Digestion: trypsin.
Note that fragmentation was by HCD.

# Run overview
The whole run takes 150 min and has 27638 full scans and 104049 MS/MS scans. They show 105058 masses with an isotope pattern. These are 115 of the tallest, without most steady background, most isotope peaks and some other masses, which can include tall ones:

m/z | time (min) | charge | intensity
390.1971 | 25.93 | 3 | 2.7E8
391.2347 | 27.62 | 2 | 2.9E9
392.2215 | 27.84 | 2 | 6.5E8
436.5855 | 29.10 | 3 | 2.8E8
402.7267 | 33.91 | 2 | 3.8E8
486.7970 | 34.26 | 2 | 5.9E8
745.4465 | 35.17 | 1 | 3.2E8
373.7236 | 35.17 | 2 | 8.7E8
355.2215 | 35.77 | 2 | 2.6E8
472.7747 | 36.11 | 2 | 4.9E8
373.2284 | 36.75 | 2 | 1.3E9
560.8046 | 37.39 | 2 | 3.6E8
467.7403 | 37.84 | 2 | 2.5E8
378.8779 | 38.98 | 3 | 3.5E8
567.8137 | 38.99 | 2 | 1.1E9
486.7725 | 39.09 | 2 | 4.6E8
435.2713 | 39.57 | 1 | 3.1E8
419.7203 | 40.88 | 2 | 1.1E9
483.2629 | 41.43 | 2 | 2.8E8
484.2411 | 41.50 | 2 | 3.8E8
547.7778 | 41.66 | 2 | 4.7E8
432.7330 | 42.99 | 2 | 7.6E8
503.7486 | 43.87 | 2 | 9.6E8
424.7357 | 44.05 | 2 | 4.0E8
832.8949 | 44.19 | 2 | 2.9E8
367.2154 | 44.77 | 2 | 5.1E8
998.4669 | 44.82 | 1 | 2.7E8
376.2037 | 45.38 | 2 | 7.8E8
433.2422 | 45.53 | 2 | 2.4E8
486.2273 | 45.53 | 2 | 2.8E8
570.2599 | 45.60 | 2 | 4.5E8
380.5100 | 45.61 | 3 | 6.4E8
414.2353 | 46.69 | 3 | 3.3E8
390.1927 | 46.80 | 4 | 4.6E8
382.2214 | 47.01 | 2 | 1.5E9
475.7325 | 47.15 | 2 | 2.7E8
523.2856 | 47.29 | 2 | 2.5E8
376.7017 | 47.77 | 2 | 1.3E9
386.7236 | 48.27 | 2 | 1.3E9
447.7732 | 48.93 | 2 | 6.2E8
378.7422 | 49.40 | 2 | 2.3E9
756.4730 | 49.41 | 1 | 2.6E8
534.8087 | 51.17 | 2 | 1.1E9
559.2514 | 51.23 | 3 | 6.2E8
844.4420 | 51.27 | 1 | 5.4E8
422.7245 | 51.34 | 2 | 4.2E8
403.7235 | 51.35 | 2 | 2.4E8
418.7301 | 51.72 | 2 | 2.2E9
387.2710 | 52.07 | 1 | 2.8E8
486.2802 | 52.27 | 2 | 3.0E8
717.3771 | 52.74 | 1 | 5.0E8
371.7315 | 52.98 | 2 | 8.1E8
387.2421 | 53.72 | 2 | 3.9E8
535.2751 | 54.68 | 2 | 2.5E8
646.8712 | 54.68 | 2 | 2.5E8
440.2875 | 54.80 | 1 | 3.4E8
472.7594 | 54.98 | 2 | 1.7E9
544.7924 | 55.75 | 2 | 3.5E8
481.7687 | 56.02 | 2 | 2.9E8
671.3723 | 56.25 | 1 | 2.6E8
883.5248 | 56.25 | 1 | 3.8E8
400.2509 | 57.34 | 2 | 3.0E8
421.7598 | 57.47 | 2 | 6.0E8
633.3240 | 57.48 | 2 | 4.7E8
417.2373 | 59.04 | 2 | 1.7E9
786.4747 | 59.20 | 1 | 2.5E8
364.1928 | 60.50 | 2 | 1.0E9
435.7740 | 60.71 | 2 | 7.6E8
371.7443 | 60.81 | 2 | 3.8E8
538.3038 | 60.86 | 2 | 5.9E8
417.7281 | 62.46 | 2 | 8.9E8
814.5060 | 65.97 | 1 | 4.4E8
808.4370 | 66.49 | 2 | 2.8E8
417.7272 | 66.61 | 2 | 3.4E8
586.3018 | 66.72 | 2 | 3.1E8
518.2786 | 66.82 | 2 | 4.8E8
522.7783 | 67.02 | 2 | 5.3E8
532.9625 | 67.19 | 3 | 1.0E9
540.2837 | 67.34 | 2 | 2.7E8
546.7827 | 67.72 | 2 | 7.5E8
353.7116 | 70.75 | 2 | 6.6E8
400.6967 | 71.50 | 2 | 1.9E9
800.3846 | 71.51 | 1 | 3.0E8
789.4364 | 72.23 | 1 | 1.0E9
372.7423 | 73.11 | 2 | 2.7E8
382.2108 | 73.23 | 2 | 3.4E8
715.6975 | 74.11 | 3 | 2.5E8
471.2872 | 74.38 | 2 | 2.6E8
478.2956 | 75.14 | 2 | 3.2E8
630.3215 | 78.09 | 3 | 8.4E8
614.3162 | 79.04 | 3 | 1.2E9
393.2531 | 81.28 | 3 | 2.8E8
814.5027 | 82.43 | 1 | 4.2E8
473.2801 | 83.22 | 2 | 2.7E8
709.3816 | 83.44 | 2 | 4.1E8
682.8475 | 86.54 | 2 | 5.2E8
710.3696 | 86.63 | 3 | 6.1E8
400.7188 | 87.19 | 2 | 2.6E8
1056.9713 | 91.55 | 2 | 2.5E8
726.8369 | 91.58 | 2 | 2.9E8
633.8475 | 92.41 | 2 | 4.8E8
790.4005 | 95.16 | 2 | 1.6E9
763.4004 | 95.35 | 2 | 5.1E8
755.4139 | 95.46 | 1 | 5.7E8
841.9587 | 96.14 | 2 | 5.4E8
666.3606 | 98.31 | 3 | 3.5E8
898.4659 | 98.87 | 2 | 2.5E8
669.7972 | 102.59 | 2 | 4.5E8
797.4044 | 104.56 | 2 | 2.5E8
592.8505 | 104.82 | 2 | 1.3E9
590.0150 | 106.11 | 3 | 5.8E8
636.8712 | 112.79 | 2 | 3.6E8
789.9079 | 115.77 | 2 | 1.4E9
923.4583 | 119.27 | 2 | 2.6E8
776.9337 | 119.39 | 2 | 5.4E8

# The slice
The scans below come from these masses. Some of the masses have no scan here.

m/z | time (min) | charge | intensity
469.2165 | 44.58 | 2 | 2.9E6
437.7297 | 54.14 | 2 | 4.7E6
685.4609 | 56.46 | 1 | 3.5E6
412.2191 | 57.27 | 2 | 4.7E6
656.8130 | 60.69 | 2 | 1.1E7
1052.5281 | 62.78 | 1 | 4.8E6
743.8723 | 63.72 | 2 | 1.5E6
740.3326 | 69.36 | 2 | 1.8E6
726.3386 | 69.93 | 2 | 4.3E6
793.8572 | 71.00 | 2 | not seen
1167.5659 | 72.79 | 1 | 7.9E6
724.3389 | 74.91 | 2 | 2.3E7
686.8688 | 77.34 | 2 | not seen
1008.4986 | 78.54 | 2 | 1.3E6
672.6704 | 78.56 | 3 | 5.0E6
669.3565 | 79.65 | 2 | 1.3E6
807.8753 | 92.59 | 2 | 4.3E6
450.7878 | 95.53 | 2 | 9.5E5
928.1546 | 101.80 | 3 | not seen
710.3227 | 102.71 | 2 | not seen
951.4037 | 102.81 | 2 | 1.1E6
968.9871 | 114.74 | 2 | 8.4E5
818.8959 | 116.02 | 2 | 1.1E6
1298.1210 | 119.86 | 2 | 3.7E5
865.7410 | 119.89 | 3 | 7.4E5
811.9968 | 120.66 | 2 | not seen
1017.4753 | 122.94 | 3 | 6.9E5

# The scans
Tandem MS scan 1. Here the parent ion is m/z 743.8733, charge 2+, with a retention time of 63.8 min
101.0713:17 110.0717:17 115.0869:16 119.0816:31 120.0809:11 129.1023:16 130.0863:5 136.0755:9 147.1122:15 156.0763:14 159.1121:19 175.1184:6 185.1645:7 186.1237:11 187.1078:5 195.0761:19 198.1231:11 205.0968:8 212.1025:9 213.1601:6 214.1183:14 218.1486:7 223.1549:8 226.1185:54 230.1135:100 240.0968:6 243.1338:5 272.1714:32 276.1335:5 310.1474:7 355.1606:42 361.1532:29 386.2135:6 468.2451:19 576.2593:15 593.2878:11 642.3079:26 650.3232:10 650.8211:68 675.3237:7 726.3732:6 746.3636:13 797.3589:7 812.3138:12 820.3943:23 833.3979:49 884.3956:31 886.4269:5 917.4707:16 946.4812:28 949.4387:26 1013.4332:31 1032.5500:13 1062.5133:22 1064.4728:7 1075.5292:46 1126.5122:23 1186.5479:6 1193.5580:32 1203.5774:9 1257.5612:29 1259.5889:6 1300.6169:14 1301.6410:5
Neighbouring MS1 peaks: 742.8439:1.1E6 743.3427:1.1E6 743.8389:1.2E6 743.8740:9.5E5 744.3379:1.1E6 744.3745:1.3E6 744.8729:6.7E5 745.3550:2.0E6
Suggested sequence: SVPQEISAVNDEAK
Conf.: 99%
Identified fragments: y1+ 147.11 | y2+ 218.15 | y5+ 576.26 | y6+ 675.32 | y7+ 746.36 | y8+ 833.40 | y9+ 946.48 | y10+ 1075.53 | y11+ 1203.58 | y12+ 1300.62 | y12++ 650.82 | b2+ 187.11 | y1-H2O+ 129.10 | y1-NH3+ 130.09 | y11-NH3+ 1186.55 | y11-H2O++ 593.29 | y12-NH3++ 642.31 | a2+ 159.11 | internal PQE 355.16 | internal PQEI 468.25 | imm(Q) 101.07

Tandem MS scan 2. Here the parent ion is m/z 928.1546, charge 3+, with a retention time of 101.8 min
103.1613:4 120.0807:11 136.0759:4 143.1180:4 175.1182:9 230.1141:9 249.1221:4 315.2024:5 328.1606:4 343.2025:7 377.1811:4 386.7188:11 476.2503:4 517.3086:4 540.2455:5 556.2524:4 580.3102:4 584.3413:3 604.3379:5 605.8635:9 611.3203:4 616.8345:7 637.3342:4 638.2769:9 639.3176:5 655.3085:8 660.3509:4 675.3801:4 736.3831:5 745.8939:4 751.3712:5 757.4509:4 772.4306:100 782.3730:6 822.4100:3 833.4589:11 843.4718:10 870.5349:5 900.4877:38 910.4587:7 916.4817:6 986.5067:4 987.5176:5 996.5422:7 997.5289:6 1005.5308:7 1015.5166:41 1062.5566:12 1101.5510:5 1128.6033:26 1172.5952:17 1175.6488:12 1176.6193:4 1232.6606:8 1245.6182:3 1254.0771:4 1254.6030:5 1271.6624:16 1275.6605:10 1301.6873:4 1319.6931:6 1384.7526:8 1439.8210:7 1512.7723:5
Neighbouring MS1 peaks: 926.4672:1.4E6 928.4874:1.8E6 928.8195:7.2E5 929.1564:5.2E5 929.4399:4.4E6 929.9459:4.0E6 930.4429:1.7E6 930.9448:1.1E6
Suggested sequence: TELVHGPVTAGLGSSTFLDGAPASSAAIR
Conf.: 99%
Identified fragments: y1+ 175.12 | y5+ 517.31 | y6+ 604.34 | y7+ 675.38 | y8+ 772.43 | y8++ 386.72 | y9+ 843.47 | y10+ 900.49 | y11+ 1015.52 | y12+ 1128.60 | y13+ 1275.66 | b5+ 580.31 | b6+ 637.33 | b8+ 833.46 | b10+ 1005.53 | b11+ 1062.56 | b12+ 1175.65 | b13+ 1232.66 | b13++ 616.83 | b14+ 1319.69 | b14++ 660.35 | b9-H2O+ 916.48 | b10-H2O+ 987.52 | b14-H2O+ 1301.69 | internal TAG 230.11 | internal TF 249.12 | imm(F) 120.08

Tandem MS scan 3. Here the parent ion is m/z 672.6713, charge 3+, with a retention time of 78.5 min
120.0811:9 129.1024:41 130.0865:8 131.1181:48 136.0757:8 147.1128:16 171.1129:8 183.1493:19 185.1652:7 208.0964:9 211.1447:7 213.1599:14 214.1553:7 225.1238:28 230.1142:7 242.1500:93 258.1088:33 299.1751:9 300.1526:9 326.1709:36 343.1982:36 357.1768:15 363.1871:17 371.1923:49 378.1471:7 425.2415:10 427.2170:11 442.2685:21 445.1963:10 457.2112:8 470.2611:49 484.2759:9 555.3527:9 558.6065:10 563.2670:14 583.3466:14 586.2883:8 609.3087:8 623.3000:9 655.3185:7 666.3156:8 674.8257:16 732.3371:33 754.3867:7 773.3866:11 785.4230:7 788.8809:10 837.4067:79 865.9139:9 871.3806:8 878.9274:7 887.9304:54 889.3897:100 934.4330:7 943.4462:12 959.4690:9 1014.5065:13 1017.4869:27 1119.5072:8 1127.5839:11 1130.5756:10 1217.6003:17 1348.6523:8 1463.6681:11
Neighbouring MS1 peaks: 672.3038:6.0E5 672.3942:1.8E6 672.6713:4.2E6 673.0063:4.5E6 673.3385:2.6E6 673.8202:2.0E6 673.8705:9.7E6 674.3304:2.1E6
Suggested sequence: LQTPIDMSLKPNDAESEK
Conf.: 99%
Identified fragments: y1+ 147.11 | y3+ 363.19 | y5+ 563.27 | y8+ 889.39 | y8++ 445.20 | y9+ 1017.49 | y10+ 1130.58 | y11+ 1217.60 | y11++ 609.31 | y12+ 1348.65 | y12++ 674.83 | y13+ 1463.67 | y13++ 732.34 | y14++ 788.88 | y15++ 837.41 | y15+++ 558.61 | y16++ 887.93 | b2+ 242.15 | b3+ 343.20 | y1-H2O+ 129.10 | y1-NH3+ 130.09 | y8-H2O+ 871.38 | y12-NH3++ 666.32 | y16-H2O++ 878.93 | y17-NH3++ 943.45 | b2-NH3+ 225.12 | b3-NH3+ 326.17 | a2+ 214.16 | internal PI-CO 183.15 | internal PI 211.14 | internal QT 230.11 | internal TPID 427.22 | internal PIDM 457.21

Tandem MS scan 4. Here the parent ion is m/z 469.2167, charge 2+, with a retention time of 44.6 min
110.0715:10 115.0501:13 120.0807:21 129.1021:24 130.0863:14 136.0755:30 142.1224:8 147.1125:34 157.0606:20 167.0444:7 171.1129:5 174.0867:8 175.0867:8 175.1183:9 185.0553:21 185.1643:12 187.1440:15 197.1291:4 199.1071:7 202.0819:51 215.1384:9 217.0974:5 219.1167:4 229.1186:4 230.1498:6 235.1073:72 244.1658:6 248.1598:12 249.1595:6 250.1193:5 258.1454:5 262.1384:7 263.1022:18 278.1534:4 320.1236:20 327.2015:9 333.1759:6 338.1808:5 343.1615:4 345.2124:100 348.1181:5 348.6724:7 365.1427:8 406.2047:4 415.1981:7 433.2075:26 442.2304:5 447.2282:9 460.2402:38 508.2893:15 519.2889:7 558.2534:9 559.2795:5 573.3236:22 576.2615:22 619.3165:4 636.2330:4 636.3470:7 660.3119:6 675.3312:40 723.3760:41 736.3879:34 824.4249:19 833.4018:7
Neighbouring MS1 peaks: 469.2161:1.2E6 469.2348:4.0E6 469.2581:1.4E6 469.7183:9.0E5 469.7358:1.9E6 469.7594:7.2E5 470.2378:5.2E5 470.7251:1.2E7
Suggested sequence: DFVENADK
Conf.: 99%
Identified fragments: y1+ 147.11 | y2+ 262.14 | y3+ 333.18 | y5+ 576.26 | y6+ 675.33 | b2+ 263.10 | y1-H2O+ 129.10 | y1-NH3+ 130.09 | y5-H2O+ 558.25 | a2+ 235.11 | internal VEN 343.16 | imm(F) 120.08
Probable co-eluting peptide: LTSQGIYR (2+), giving y1+ 175.12 | b2+ 215.14 | y2+ 338.18 | y4+ 508.29 | y5+ 636.35 | y6+ 723.38 | y7+ 824.42

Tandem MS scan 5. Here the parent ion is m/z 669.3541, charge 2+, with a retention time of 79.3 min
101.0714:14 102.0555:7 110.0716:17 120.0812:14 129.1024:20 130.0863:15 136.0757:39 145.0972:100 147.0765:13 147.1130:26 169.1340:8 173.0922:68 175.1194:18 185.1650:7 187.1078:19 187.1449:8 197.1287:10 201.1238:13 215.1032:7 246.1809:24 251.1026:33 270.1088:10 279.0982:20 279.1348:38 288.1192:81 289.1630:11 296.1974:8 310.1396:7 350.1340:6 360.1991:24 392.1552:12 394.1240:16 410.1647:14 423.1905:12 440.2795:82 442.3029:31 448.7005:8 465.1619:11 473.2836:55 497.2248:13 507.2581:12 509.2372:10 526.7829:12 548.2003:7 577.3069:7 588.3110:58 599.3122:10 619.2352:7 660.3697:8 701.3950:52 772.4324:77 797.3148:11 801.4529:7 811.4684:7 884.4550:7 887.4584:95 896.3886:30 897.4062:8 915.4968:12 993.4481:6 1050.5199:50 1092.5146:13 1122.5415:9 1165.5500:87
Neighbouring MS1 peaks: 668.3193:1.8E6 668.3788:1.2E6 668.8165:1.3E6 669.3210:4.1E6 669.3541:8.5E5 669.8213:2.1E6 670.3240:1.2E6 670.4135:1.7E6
Suggested sequence: PSTHNMEVPVVK
Conf.: 90%
Identified fragments: y1+ 147.11 | y2+ 246.18 | y4+ 442.30 | y7+ 801.45 | y8+ 915.50 | y9++ 526.78 | y10++ 577.31 | b8+ 896.39 | b8++ 448.70 | b9+ 993.45 | b9++ 497.22 | b10+ 1092.51 | y1-H2O+ 129.10 | y1-NH3+ 130.09 | imm(E) 102.06 | imm(H) 110.07

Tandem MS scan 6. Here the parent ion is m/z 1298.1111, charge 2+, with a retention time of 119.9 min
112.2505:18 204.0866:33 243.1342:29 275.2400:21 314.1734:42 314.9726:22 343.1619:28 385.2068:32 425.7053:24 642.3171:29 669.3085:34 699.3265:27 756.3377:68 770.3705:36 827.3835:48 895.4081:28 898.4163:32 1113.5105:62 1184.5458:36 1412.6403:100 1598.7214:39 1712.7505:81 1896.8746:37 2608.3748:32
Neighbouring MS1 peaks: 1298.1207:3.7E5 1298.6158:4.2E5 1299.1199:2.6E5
Suggested sequence: LEAAAQDAINWLDASQAASTEEYK
Conf.: 99%
Identified fragments: y5+ 669.31 | y6+ 756.34 | y7+ 827.38 | y8+ 898.42 | y10+ 1113.51 | y11+ 1184.55 | y13+ 1412.64 | y14+ 1598.72 | y15+ 1712.75 | y17+ 1896.87 | b2+ 243.13 | b3+ 314.17 | b4+ 385.21 | b7+ 699.33 | b8+ 770.37 | internal EAAA 343.16

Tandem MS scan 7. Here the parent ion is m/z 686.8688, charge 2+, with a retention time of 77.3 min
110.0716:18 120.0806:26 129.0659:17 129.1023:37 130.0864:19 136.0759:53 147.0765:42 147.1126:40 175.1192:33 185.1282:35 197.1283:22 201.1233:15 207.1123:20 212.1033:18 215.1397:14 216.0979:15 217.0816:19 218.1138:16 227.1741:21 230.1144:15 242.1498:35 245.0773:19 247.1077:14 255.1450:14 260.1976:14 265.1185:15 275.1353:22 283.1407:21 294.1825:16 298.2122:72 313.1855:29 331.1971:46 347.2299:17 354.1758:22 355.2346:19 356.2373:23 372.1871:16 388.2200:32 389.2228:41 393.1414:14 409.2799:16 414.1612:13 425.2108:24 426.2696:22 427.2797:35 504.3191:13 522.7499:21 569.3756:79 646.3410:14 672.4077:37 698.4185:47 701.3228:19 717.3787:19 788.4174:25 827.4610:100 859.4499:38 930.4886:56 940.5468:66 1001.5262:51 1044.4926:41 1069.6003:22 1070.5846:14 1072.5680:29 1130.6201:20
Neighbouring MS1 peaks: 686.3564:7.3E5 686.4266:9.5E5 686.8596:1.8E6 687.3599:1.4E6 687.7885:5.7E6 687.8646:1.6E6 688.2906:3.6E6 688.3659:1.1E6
Suggested sequence: AYESHLPAPLFK
Conf.: 90%
Identified fragments: y1+ 147.11 | y2+ 294.18 | y4+ 504.32 | y6+ 672.41 | b6+ 701.32 | y1-H2O+ 129.10 | y1-NH3+ 130.09 | a2+ 207.11 | imm(H) 110.07 | imm(F) 120.08 | imm(Y) 136.08

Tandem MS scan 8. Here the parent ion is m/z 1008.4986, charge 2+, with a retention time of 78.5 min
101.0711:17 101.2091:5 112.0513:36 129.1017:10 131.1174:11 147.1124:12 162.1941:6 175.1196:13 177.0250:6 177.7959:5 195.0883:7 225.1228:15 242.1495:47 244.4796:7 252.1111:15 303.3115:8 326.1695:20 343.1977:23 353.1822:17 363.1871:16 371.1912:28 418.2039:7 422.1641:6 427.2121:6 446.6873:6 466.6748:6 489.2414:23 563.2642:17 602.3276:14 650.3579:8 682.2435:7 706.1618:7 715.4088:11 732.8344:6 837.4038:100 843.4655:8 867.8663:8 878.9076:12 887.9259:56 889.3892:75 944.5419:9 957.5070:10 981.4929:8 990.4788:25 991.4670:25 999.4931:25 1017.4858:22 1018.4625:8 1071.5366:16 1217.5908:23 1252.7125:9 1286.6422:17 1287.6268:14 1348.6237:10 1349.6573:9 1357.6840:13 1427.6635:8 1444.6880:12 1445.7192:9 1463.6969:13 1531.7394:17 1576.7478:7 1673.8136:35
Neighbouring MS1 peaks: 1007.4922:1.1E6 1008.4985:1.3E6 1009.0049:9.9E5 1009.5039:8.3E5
The same neutral mass as scan 3, at another charge and at about the same time. Shared peaks include that scan's y3+, y5+, y8+, y9+, y11+, y12+, y15++ and y16++.
Suggested sequence: LQTPIDMSLKPNDAESEK
Conf.: 99%
Identified fragments: y1+ 147.11 | y3+ 363.19 | y5+ 563.26 | y8+ 889.39 | y9+ 1017.49 | y11+ 1217.59 | y12+ 1348.62 | y14+ 1576.75 | y15+ 1673.81 | y15++ 837.40 | y16++ 887.93 | b2+ 242.15 | b3+ 343.20 | y1-H2O+ 129.10 | b2-NH3+ 225.12 | b3-NH3+ 326.17 | b6-H2O+ 650.36 | b9-H2O+ 981.49 | parent-H2O++ 999.49 | imm(Q) 101.07

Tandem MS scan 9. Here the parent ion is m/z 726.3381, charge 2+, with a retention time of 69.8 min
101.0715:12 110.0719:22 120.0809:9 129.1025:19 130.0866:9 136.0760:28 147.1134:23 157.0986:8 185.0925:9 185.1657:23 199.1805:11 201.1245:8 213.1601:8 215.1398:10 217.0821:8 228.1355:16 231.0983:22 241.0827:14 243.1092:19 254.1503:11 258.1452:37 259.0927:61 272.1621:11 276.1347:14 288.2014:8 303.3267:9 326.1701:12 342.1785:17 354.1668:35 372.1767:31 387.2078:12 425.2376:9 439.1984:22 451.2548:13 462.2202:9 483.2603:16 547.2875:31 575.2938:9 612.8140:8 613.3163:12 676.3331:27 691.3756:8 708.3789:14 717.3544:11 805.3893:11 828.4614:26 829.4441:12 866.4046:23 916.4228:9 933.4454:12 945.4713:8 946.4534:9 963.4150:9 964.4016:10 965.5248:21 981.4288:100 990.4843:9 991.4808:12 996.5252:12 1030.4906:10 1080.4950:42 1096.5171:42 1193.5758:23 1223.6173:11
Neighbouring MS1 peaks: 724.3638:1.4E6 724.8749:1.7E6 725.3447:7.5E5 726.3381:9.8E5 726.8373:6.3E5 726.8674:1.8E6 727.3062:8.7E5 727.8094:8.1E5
Suggested sequence: EELVDW(kyn)ESNQAK
Conf.: 90%
Identified fragments: y1+ 147.11 | y5+ 547.29 | y6+ 676.33 | y7+ 866.40 | y8+ 981.43 | y9+ 1080.50 | y10+ 1193.58 | b2+ 259.09 | b3+ 372.18 | y1-H2O+ 129.10 | y1-NH3+ 130.09 | y2-NH3+ 201.12 | y8-H2O+ 963.42 | y8-NH3+ 964.40 | b2-H2O+ 241.08 | b3-H2O+ 354.17 | a2+ 231.10 | internal LV-CO 185.17 | internal LV 213.16 | internal ES 217.08 | internal NQ 243.11 | imm(Q) 101.07

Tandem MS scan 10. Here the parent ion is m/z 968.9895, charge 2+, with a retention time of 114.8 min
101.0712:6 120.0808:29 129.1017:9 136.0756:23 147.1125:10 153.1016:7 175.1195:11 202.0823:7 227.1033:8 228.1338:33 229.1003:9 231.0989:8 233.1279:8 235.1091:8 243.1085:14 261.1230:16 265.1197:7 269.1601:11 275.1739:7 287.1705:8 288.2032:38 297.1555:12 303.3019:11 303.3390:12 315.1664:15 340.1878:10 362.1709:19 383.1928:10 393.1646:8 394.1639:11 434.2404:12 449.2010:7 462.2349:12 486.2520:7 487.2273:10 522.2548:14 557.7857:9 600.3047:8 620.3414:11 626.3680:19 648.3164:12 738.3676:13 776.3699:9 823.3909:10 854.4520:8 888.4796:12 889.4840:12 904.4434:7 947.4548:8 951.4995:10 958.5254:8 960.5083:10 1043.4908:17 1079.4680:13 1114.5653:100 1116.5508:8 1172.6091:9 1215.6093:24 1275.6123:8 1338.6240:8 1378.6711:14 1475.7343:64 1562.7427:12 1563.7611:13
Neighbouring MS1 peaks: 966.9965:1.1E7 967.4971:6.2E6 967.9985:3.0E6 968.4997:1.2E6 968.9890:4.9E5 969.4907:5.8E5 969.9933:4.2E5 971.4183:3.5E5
Suggested sequence: GGLFSPYTPLQQMNDIR
Conf.: 99%
Identified fragments: y1+ 175.12 | y2+ 288.20 | y5+ 648.32 | y6+ 776.37 | y7+ 904.44 | y9+ 1114.57 | y9++ 557.79 | y10+ 1215.61 | y11+ 1378.67 | y12+ 1475.73 | y12++ 738.37 | y13+ 1562.74 | b3+ 228.13 | b5+ 462.23 | b8+ 823.39 | a5+ 434.24 | internal PY-CO 233.13 | internal FS 235.11 | internal PY 261.12 | internal YT 265.12 | internal PYT 362.17 | internal SPYT 449.20 | imm(Q) 101.07 | imm(F) 120.08 | imm(Y) 136.08

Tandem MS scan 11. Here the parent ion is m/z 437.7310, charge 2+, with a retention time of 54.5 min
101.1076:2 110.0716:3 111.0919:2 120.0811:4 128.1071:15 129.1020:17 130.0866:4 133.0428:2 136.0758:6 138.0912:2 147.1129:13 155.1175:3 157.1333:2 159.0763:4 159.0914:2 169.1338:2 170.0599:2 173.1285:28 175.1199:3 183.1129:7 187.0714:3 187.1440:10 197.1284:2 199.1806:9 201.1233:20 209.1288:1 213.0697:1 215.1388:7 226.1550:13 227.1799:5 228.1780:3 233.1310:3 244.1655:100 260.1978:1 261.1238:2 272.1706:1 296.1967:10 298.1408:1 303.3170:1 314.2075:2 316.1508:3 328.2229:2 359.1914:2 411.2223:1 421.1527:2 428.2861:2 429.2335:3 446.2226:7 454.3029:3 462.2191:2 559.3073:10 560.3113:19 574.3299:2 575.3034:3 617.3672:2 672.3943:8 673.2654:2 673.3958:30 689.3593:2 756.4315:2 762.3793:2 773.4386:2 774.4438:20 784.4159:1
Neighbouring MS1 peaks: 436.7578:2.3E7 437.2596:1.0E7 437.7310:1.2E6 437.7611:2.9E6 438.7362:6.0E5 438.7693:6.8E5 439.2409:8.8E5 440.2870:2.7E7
Suggested sequence: C(cam)PYPLPK
Conf.: 60%
Alternative assignments: anything else (40%)
Identified fragments: y1+ 147.11 | y2+ 244.17 | y4+ 454.30 | y5+ 617.37 | b3+ 421.15 | y1-H2O+ 129.10 | y1-NH3+ 130.09 | y2-H2O+ 226.16 | a1+ 133.04 | imm(K) 101.11 | imm(Y) 136.08
Probable co-eluting peptide: VTILSDPK (2+), giving b2+ 201.12 | b3+ 314.21 | y3+ 359.19 | y4+ 446.22 | y5+ 559.31 | y6+ 672.39 | y7+ 773.44

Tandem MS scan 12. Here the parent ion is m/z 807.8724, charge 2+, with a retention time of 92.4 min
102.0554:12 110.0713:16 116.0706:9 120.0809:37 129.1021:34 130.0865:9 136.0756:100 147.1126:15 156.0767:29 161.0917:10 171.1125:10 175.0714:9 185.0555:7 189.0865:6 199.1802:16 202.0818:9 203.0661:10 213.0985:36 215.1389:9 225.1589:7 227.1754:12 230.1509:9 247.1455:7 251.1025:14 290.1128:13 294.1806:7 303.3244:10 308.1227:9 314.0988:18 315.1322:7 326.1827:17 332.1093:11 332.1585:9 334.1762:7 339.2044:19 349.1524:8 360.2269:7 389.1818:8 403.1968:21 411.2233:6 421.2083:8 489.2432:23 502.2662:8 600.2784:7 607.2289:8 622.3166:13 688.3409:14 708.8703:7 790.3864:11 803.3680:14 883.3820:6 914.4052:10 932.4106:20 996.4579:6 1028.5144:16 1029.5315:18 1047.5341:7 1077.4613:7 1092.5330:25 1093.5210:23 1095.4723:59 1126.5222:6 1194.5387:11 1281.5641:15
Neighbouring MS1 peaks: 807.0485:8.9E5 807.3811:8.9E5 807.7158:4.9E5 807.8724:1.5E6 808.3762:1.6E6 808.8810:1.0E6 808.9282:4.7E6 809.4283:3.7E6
Suggested sequence: LGYSVYEDAQYIGH
Conf.: 99%
Identified fragments: y1+ 156.08 | y2+ 213.10 | y3+ 326.18 | y4+ 489.24 | y6+ 688.34 | y7+ 803.37 | y8+ 932.41 | y9+ 1095.47 | y10+ 1194.54 | y11+ 1281.56 | b2+ 171.11 | b3+ 334.18 | b4+ 421.21 | y5-NH3+ 600.28 | y8-H2O+ 914.41 | y9-H2O+ 1077.46 | b4-H2O+ 403.20 | b5-H2O+ 502.27 | internal YS 251.10 | internal GYS-H2O 290.11 | internal GYS 308.12 | internal DAQ 315.13 | imm(E) 102.06 | imm(H) 110.07 | imm(Y) 136.08

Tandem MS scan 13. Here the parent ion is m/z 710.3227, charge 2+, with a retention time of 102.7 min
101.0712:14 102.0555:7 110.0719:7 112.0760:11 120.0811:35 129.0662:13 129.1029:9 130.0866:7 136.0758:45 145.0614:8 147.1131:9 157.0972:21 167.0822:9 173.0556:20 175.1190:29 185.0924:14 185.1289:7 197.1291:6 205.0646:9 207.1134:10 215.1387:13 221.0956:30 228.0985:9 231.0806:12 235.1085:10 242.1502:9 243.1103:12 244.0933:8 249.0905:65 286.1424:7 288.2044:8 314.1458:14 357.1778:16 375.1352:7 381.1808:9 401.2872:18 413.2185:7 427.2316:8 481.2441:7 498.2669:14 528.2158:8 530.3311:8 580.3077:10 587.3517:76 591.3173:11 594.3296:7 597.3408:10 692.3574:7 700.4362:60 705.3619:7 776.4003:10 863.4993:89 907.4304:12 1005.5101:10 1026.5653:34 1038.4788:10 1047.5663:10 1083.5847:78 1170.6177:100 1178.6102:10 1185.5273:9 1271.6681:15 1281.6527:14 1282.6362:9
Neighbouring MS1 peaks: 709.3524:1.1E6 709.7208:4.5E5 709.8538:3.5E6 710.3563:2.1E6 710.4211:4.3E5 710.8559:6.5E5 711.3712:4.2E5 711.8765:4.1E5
Suggested sequence: AYFMDNFDLQR
Conf.: 90%
Identified fragments: y1+ 175.12 | y7+ 907.43 | y8+ 1038.48 | y9+ 1185.53 | b2+ 235.11 | a2+ 207.11 | imm(Q) 101.07 | imm(F) 120.08 | imm(Y) 136.08

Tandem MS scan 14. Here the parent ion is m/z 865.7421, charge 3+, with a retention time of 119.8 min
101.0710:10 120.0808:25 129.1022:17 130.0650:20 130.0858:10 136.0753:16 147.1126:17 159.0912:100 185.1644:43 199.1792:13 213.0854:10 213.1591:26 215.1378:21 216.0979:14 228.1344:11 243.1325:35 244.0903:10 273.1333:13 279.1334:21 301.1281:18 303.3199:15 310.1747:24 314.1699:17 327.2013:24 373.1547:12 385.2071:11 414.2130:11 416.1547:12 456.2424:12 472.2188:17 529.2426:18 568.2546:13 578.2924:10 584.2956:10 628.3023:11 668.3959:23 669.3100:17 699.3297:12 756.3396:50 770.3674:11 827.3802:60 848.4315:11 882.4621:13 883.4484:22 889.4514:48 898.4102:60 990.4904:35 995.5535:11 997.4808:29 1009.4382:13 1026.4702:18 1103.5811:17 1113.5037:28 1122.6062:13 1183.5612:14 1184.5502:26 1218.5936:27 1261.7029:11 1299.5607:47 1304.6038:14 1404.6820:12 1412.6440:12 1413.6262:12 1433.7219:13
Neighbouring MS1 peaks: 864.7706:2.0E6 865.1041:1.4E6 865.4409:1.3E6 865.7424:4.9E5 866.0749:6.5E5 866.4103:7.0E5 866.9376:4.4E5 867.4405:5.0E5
Same neutral mass as scan 6, in a different charge state and at about the same time. Recurring here: that scan's b8+, y5+, y6+, y7+, y8+, y10+, y11+ and y13+.
Suggested sequence: LEAAAQDAINWLDASQAASTEEYK
Conf.: 99%
Identified fragments: y1+ 147.11 | y2+ 310.17 | y4+ 568.25 | y5+ 669.31 | y6+ 756.34 | y7+ 827.38 | y8+ 898.41 | y9+ 1026.47 | y10+ 1113.50 | y11+ 1184.55 | y12+ 1299.56 | y13+ 1412.64 | b2+ 243.13 | b3+ 314.17 | b4+ 385.21 | b5+ 456.24 | b6+ 584.30 | b7+ 699.33 | b8+ 770.37 | b9+ 883.45 | b10+ 997.48 | b11+ 1183.56 | y1-H2O+ 129.10 | y1-NH3+ 130.09 | y9-NH3+ 1009.44 | a2+ 215.14 | internal SQ 216.10 | internal IN 228.13 | internal QD 244.09 | internal NW-CO 273.13 | internal NW 301.13 | internal INW 414.21 | internal NWLD 529.24 | imm(Q) 101.07 | imm(Y) 136.08 | imm(W) 159.09

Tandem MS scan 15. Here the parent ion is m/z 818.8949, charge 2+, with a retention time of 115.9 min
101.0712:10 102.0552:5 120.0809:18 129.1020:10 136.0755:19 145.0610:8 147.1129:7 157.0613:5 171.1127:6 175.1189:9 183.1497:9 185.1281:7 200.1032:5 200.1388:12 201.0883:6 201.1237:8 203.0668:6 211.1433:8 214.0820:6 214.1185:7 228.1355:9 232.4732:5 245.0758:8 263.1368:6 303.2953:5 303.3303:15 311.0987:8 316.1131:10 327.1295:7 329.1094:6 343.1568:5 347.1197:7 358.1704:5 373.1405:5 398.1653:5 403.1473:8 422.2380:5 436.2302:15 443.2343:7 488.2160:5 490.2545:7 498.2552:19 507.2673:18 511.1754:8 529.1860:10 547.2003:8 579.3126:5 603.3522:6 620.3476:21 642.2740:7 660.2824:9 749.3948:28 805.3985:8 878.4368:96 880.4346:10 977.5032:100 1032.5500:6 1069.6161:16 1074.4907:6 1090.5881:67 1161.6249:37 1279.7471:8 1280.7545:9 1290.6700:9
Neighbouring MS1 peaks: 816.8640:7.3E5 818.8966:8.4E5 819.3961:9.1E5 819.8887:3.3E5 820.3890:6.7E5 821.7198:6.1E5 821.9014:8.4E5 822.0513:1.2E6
Suggested sequence: GSSDEALVEELANFR
Conf.: 99%
Identified fragments: y1+ 175.12 | y3+ 436.23 | y4+ 507.27 | y5+ 620.35 | y6+ 749.39 | y7+ 878.44 | y8+ 977.50 | y9+ 1090.59 | y10+ 1161.62 | y11+ 1290.67 | b2+ 145.06 | b4+ 347.12 | b6+ 547.20 | b7+ 660.28 | b3-H2O+ 214.08 | b4-H2O+ 329.11 | b6-H2O+ 529.19 | b7-H2O+ 642.27 | internal AL 185.13 | internal EA 201.09 | internal SD 203.07 | internal DE 245.08 | internal DEA 316.11 | internal SDEA 403.15 | imm(E) 102.06 | imm(F) 120.08

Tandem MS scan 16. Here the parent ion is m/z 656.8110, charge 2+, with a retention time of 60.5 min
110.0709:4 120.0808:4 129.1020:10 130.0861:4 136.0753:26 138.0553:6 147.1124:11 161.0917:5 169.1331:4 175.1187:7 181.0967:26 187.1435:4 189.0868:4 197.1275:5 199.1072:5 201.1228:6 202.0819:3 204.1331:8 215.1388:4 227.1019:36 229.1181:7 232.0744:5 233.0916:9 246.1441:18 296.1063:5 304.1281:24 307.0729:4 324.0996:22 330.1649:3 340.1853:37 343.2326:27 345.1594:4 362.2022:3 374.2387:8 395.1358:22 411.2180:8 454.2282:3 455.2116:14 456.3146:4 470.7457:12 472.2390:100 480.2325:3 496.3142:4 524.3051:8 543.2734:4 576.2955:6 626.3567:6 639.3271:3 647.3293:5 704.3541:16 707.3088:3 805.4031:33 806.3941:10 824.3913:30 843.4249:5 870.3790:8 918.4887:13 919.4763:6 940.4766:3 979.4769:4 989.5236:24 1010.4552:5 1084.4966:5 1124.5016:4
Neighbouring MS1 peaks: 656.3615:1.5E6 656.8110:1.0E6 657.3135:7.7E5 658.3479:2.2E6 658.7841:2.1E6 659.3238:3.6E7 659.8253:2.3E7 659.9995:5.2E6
Suggested sequence: YC(cam)AITGASDGIGK
Conf.: 99%
Identified fragments: y1+ 147.11 | y2+ 204.13 | y4+ 374.24 | y6+ 576.30 | y7+ 647.33 | y8+ 704.35 | y9+ 805.40 | y10+ 918.49 | y11+ 989.52 | b2+ 324.10 | b3+ 395.14 | y1-H2O+ 129.10 | y1-NH3+ 130.09 | y5-NH3+ 472.24 | a2+ 296.11 | internal IT-CO 187.14 | internal IT-H2O 197.13 | internal IT 215.14 | internal C(cam)A 232.07 | internal C(cam)AI 345.16 | imm(Y) 136.08

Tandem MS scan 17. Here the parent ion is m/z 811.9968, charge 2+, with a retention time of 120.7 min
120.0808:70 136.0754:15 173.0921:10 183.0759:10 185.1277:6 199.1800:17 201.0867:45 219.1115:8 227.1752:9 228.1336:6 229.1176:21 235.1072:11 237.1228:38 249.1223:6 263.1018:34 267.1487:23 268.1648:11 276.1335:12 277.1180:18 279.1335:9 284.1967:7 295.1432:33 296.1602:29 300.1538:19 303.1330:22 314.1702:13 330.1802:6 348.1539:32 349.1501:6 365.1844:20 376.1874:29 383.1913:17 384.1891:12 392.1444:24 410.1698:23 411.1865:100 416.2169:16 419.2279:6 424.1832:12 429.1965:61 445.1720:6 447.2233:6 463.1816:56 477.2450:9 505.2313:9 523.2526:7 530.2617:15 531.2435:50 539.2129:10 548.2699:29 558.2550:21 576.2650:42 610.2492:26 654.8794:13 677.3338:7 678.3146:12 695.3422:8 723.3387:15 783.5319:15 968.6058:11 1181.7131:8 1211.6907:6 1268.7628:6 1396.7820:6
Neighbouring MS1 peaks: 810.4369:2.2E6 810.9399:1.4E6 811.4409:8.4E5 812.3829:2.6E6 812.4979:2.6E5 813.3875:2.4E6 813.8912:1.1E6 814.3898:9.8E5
Suggested sequence: ILGASGGVGQPLSLLLK
Conf.: 65%
Alternative assignments: anything else (35%)
Identified fragments: y7+ 783.53 | y9+ 968.61 | y12+ 1181.71 | y13+ 1268.76 | b2+ 227.18 | b3+ 284.20 | a2+ 199.18

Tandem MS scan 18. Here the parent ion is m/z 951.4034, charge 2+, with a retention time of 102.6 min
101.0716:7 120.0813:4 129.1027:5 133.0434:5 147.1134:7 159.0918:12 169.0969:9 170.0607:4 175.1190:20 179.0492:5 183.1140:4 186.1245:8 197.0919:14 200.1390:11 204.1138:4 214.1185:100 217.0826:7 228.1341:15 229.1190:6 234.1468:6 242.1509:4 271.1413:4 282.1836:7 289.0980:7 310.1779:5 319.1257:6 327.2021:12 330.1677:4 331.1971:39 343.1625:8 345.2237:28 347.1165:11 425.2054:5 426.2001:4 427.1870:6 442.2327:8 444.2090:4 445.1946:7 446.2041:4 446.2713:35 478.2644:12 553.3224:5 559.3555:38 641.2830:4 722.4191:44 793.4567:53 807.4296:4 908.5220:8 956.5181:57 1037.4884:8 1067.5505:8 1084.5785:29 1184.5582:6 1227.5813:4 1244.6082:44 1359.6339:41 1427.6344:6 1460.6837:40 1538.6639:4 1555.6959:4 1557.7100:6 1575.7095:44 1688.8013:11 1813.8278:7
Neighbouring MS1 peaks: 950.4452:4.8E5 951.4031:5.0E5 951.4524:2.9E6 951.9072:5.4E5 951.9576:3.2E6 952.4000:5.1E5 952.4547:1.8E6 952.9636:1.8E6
Suggested sequence: WC(cam)QDQFDDESLFPSK
Conf.: 90%
Identified fragments: y1+ 147.11 | y2+ 234.15 | y3+ 331.20 | y4+ 478.26 | y7+ 807.43 | y9+ 1037.49 | y10+ 1184.56 | y12+ 1427.63 | y13+ 1555.70 | b2+ 347.12 | y1-H2O+ 129.10 | y13-NH3+ 1538.66 | a2+ 319.13 | imm(Q) 101.07 | imm(F) 120.08 | imm(C(cam)) 133.04 | imm(W) 159.09

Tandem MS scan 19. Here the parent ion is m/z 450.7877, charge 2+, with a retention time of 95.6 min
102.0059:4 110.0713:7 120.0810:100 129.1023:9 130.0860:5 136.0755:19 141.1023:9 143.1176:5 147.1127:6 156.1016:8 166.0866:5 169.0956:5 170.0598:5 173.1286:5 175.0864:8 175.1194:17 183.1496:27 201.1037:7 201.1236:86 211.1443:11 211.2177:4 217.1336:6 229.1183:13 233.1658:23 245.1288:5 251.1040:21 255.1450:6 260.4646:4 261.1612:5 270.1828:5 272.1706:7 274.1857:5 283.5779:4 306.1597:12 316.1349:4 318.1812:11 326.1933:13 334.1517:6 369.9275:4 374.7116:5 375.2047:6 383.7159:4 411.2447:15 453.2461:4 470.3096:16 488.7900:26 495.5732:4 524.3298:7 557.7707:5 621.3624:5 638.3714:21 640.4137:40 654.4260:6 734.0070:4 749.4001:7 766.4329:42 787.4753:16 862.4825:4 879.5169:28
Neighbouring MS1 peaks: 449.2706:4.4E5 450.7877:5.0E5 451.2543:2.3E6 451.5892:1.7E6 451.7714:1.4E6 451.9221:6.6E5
Suggested sequence: IFGIVVPR
Conf.: 99%
Identified fragments: y1+ 175.12 | y2+ 272.17 | y4+ 470.31 | y6+ 640.41 | y7+ 787.48 | b2+ 261.16 | b3+ 318.18 | y2-NH3+ 255.15 | a2+ 233.17 | internal GIV 270.18 | imm(F) 120.08

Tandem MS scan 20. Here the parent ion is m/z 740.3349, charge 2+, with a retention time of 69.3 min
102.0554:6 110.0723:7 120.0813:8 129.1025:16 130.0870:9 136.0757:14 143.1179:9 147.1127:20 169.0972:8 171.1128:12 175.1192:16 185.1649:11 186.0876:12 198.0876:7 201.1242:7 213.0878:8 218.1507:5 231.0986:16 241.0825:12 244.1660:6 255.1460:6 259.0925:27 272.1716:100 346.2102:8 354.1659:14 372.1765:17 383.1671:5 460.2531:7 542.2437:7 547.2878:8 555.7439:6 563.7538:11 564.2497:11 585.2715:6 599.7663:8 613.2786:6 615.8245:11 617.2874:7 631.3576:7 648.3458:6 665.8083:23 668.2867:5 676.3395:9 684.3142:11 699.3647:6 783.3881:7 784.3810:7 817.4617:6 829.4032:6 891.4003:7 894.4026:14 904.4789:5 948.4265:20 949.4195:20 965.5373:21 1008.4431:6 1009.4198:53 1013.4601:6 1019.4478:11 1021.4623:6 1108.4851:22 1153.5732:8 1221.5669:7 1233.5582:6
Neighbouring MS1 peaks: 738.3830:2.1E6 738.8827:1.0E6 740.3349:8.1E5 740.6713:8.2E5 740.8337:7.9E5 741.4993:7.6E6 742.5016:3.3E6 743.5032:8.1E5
Compared with scan 9, this peptide measures about 27.99 Da heavier. Recurring here: that scan's b2+, b3+, y1+, y5+ and y6+. Shifted by that mass: scan 9's y7+ to 894.40, y8+ to 1009.42, y9+ to 1108.49, y10+ to 1221.57.
Suggested sequence: EELVDW(diox)ESNQAK
Conf.: 90%
Identified fragments: y1+ 147.11 | y2+ 218.15 | y3+ 346.21 | y4+ 460.25 | y5+ 547.29 | y6+ 676.34 | y7+ 894.40 | y8+ 1009.42 | y9+ 1108.49 | y10+ 1221.57 | b2+ 259.09 | b3+ 372.18 | y1-H2O+ 129.10 | y1-NH3+ 130.09 | y2-NH3+ 201.12 | b2-H2O+ 241.08 | b3-H2O+ 354.17 | a1+ 102.06 | a2+ 231.10

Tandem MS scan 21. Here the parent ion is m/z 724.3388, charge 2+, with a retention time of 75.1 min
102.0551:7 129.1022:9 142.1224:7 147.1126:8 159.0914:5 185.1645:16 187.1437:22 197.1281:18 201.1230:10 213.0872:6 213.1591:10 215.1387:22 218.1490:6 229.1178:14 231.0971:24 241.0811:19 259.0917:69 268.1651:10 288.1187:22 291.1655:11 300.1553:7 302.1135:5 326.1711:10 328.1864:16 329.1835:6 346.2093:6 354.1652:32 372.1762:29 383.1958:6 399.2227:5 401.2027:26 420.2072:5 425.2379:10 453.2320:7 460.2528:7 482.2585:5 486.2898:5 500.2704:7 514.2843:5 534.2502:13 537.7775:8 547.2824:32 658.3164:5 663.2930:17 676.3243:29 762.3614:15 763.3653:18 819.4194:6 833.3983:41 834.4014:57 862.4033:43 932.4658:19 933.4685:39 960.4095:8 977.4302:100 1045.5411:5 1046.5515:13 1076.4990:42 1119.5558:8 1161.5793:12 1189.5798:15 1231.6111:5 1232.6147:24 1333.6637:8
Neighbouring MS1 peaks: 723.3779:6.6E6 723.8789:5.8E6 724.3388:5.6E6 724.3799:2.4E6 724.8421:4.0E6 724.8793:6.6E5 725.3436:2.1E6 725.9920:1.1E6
Relative to scan 9, the neutral mass is about 4.00 Da lighter. The peaks in common include scan 9's b2+, b3+, y1+, y5+ and y6+. Moved by the same mass: scan 9's y7+ to 862.40, y8+ to 977.43, y9+ to 1076.50, y10+ to 1189.58.
Suggested sequence: EELVDWESNQAK
Conf.: 99%
Identified fragments: y1+ 147.11 | y2+ 218.15 | y3+ 346.21 | y4+ 460.25 | y5+ 547.28 | y6+ 676.32 | y7+ 862.40 | y8+ 977.43 | y9+ 1076.50 | y10+ 1189.58 | b2+ 259.09 | b3+ 372.18 | y1-H2O+ 129.10 | y2-NH3+ 201.12 | y3-NH3+ 329.18 | y6-H2O+ 658.32 | y8-NH3+ 960.41 | b2-H2O+ 241.08 | b3-H2O+ 354.17 | b4-H2O+ 453.23 | a1+ 102.06 | a2+ 231.10 | internal LV-CO 185.16 | internal LV 213.16 | internal DW 302.11 | internal LVD 328.19 | imm(W) 159.09
Probable co-eluting peptide: ITADLVAVENESGK (2+), giving b2+ 215.14 | y3+ 291.17 | b4+ 401.20 | y4+ 420.21 | b5+ 514.28 | y5+ 534.25 | y6+ 663.29 | y7+ 762.36 | y8+ 833.40 | y9+ 932.47 | y12+ 1231.61

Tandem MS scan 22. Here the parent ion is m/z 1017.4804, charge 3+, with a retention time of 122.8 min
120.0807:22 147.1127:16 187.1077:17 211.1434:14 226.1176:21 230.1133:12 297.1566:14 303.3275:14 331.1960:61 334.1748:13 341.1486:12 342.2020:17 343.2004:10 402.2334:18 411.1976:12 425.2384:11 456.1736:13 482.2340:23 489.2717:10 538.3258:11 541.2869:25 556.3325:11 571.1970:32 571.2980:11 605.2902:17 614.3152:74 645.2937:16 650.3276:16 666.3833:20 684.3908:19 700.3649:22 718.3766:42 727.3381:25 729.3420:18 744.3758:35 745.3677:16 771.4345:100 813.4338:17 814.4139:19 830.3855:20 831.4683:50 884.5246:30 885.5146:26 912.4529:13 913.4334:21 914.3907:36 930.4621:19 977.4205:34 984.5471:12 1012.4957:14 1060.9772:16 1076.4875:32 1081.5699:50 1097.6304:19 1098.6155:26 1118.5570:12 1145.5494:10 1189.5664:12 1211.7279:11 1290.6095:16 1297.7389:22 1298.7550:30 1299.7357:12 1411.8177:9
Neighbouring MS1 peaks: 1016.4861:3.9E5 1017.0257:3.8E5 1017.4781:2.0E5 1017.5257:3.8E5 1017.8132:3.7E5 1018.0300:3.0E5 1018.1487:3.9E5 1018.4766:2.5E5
Suggested sequence: SVPQANAYVPQDDDLFTLVM(ox)TDPDAPSK
Conf.: 90%
Identified fragments: y1+ 147.11 | y3+ 331.20 | y4+ 402.23 | y6+ 614.32 | y7+ 729.34 | y8+ 830.39 | y9+ 977.42 | y10+ 1076.49 | y11+ 1189.57 | y12+ 1290.61 | y19++ 1060.98 | b2+ 187.11 | b9+ 930.46 | y10-CH4SO+ 1012.50 | b7-H2O+ 650.33 | b9-H2O+ 912.45 | b9-NH3+ 913.43 | internal PQA 297.16 | internal AYV 334.17 | internal PQAN 411.20 | internal PQDD 456.17 | internal PQANA 482.23 | internal PQDDD 571.20 | internal PQANAY 645.29 | imm(F) 120.08

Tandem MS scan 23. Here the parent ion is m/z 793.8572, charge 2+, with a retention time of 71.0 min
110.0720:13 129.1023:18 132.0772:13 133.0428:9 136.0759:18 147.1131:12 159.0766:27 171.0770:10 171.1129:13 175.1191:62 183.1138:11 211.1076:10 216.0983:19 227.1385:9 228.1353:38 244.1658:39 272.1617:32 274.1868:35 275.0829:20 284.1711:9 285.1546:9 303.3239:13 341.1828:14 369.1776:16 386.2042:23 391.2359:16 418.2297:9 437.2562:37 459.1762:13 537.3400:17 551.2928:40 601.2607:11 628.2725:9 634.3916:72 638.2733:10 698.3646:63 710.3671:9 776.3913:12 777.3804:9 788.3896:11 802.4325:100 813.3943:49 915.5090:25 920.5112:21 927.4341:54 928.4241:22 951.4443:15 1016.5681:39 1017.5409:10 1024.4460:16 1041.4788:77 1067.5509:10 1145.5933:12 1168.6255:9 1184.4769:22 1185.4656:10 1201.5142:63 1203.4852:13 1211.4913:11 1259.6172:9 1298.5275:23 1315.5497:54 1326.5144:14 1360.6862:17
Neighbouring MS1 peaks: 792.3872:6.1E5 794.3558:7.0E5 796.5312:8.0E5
Suggested sequence: TGLNC(cam)NNDFNYVR
Conf.: 99%
Identified fragments: y1+ 175.12 | y2+ 274.19 | y3+ 437.26 | y4+ 551.29 | y5+ 698.36 | y6+ 813.39 | y7+ 927.43 | y8+ 1041.48 | y9+ 1201.51 | y9++ 601.26 | y10+ 1315.55 | b2+ 159.08 | b3+ 272.16 | b4+ 386.20 | y8-NH3+ 1024.45 | y9-NH3+ 1184.48 | y10-NH3+ 1298.53 | b4-NH3+ 369.18 | a3+ 244.17 | internal GL 171.11 | internal LN 228.14 | internal NC(cam) 275.08 | internal GLN 285.15 | imm(C(cam)) 133.04 | imm(Y) 136.08

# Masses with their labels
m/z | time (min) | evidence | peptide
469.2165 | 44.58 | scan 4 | DFVENADK
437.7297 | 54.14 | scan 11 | C(cam)PYPLPK (uncertain)
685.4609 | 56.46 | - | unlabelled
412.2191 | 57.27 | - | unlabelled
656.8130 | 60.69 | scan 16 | YC(cam)AITGASDGIGK
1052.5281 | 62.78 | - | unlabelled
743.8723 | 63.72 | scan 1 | SVPQEISAVNDEAK
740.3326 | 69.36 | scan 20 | EELVDW(diox)ESNQAK
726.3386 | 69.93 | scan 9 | EELVDW(kyn)ESNQAK
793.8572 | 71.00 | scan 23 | TGLNC(cam)NNDFNYVR
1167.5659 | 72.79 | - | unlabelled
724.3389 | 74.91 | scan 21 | EELVDWESNQAK
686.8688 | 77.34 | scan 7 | AYESHLPAPLFK
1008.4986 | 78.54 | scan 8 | LQTPIDMSLKPNDAESEK
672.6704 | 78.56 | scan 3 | LQTPIDMSLKPNDAESEK
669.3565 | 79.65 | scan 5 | PSTHNMEVPVVK
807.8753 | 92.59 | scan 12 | LGYSVYEDAQYIGH
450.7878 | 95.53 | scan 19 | IFGIVVPR
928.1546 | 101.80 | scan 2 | TELVHGPVTAGLGSSTFLDGAPASSAAIR
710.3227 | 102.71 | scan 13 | AYFMDNFDLQR
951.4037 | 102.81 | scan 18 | WC(cam)QDQFDDESLFPSK
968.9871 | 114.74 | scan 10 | GGLFSPYTPLQQMNDIR
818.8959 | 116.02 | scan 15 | GSSDEALVEELANFR
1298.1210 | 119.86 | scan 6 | LEAAAQDAINWLDASQAASTEEYK
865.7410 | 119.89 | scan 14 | LEAAAQDAINWLDASQAASTEEYK
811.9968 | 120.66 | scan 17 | ILGASGGVGQPLSLLLK (uncertain)
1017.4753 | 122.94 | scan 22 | SVPQANAYVPQDDDLFTLVM(ox)TDPDAPSK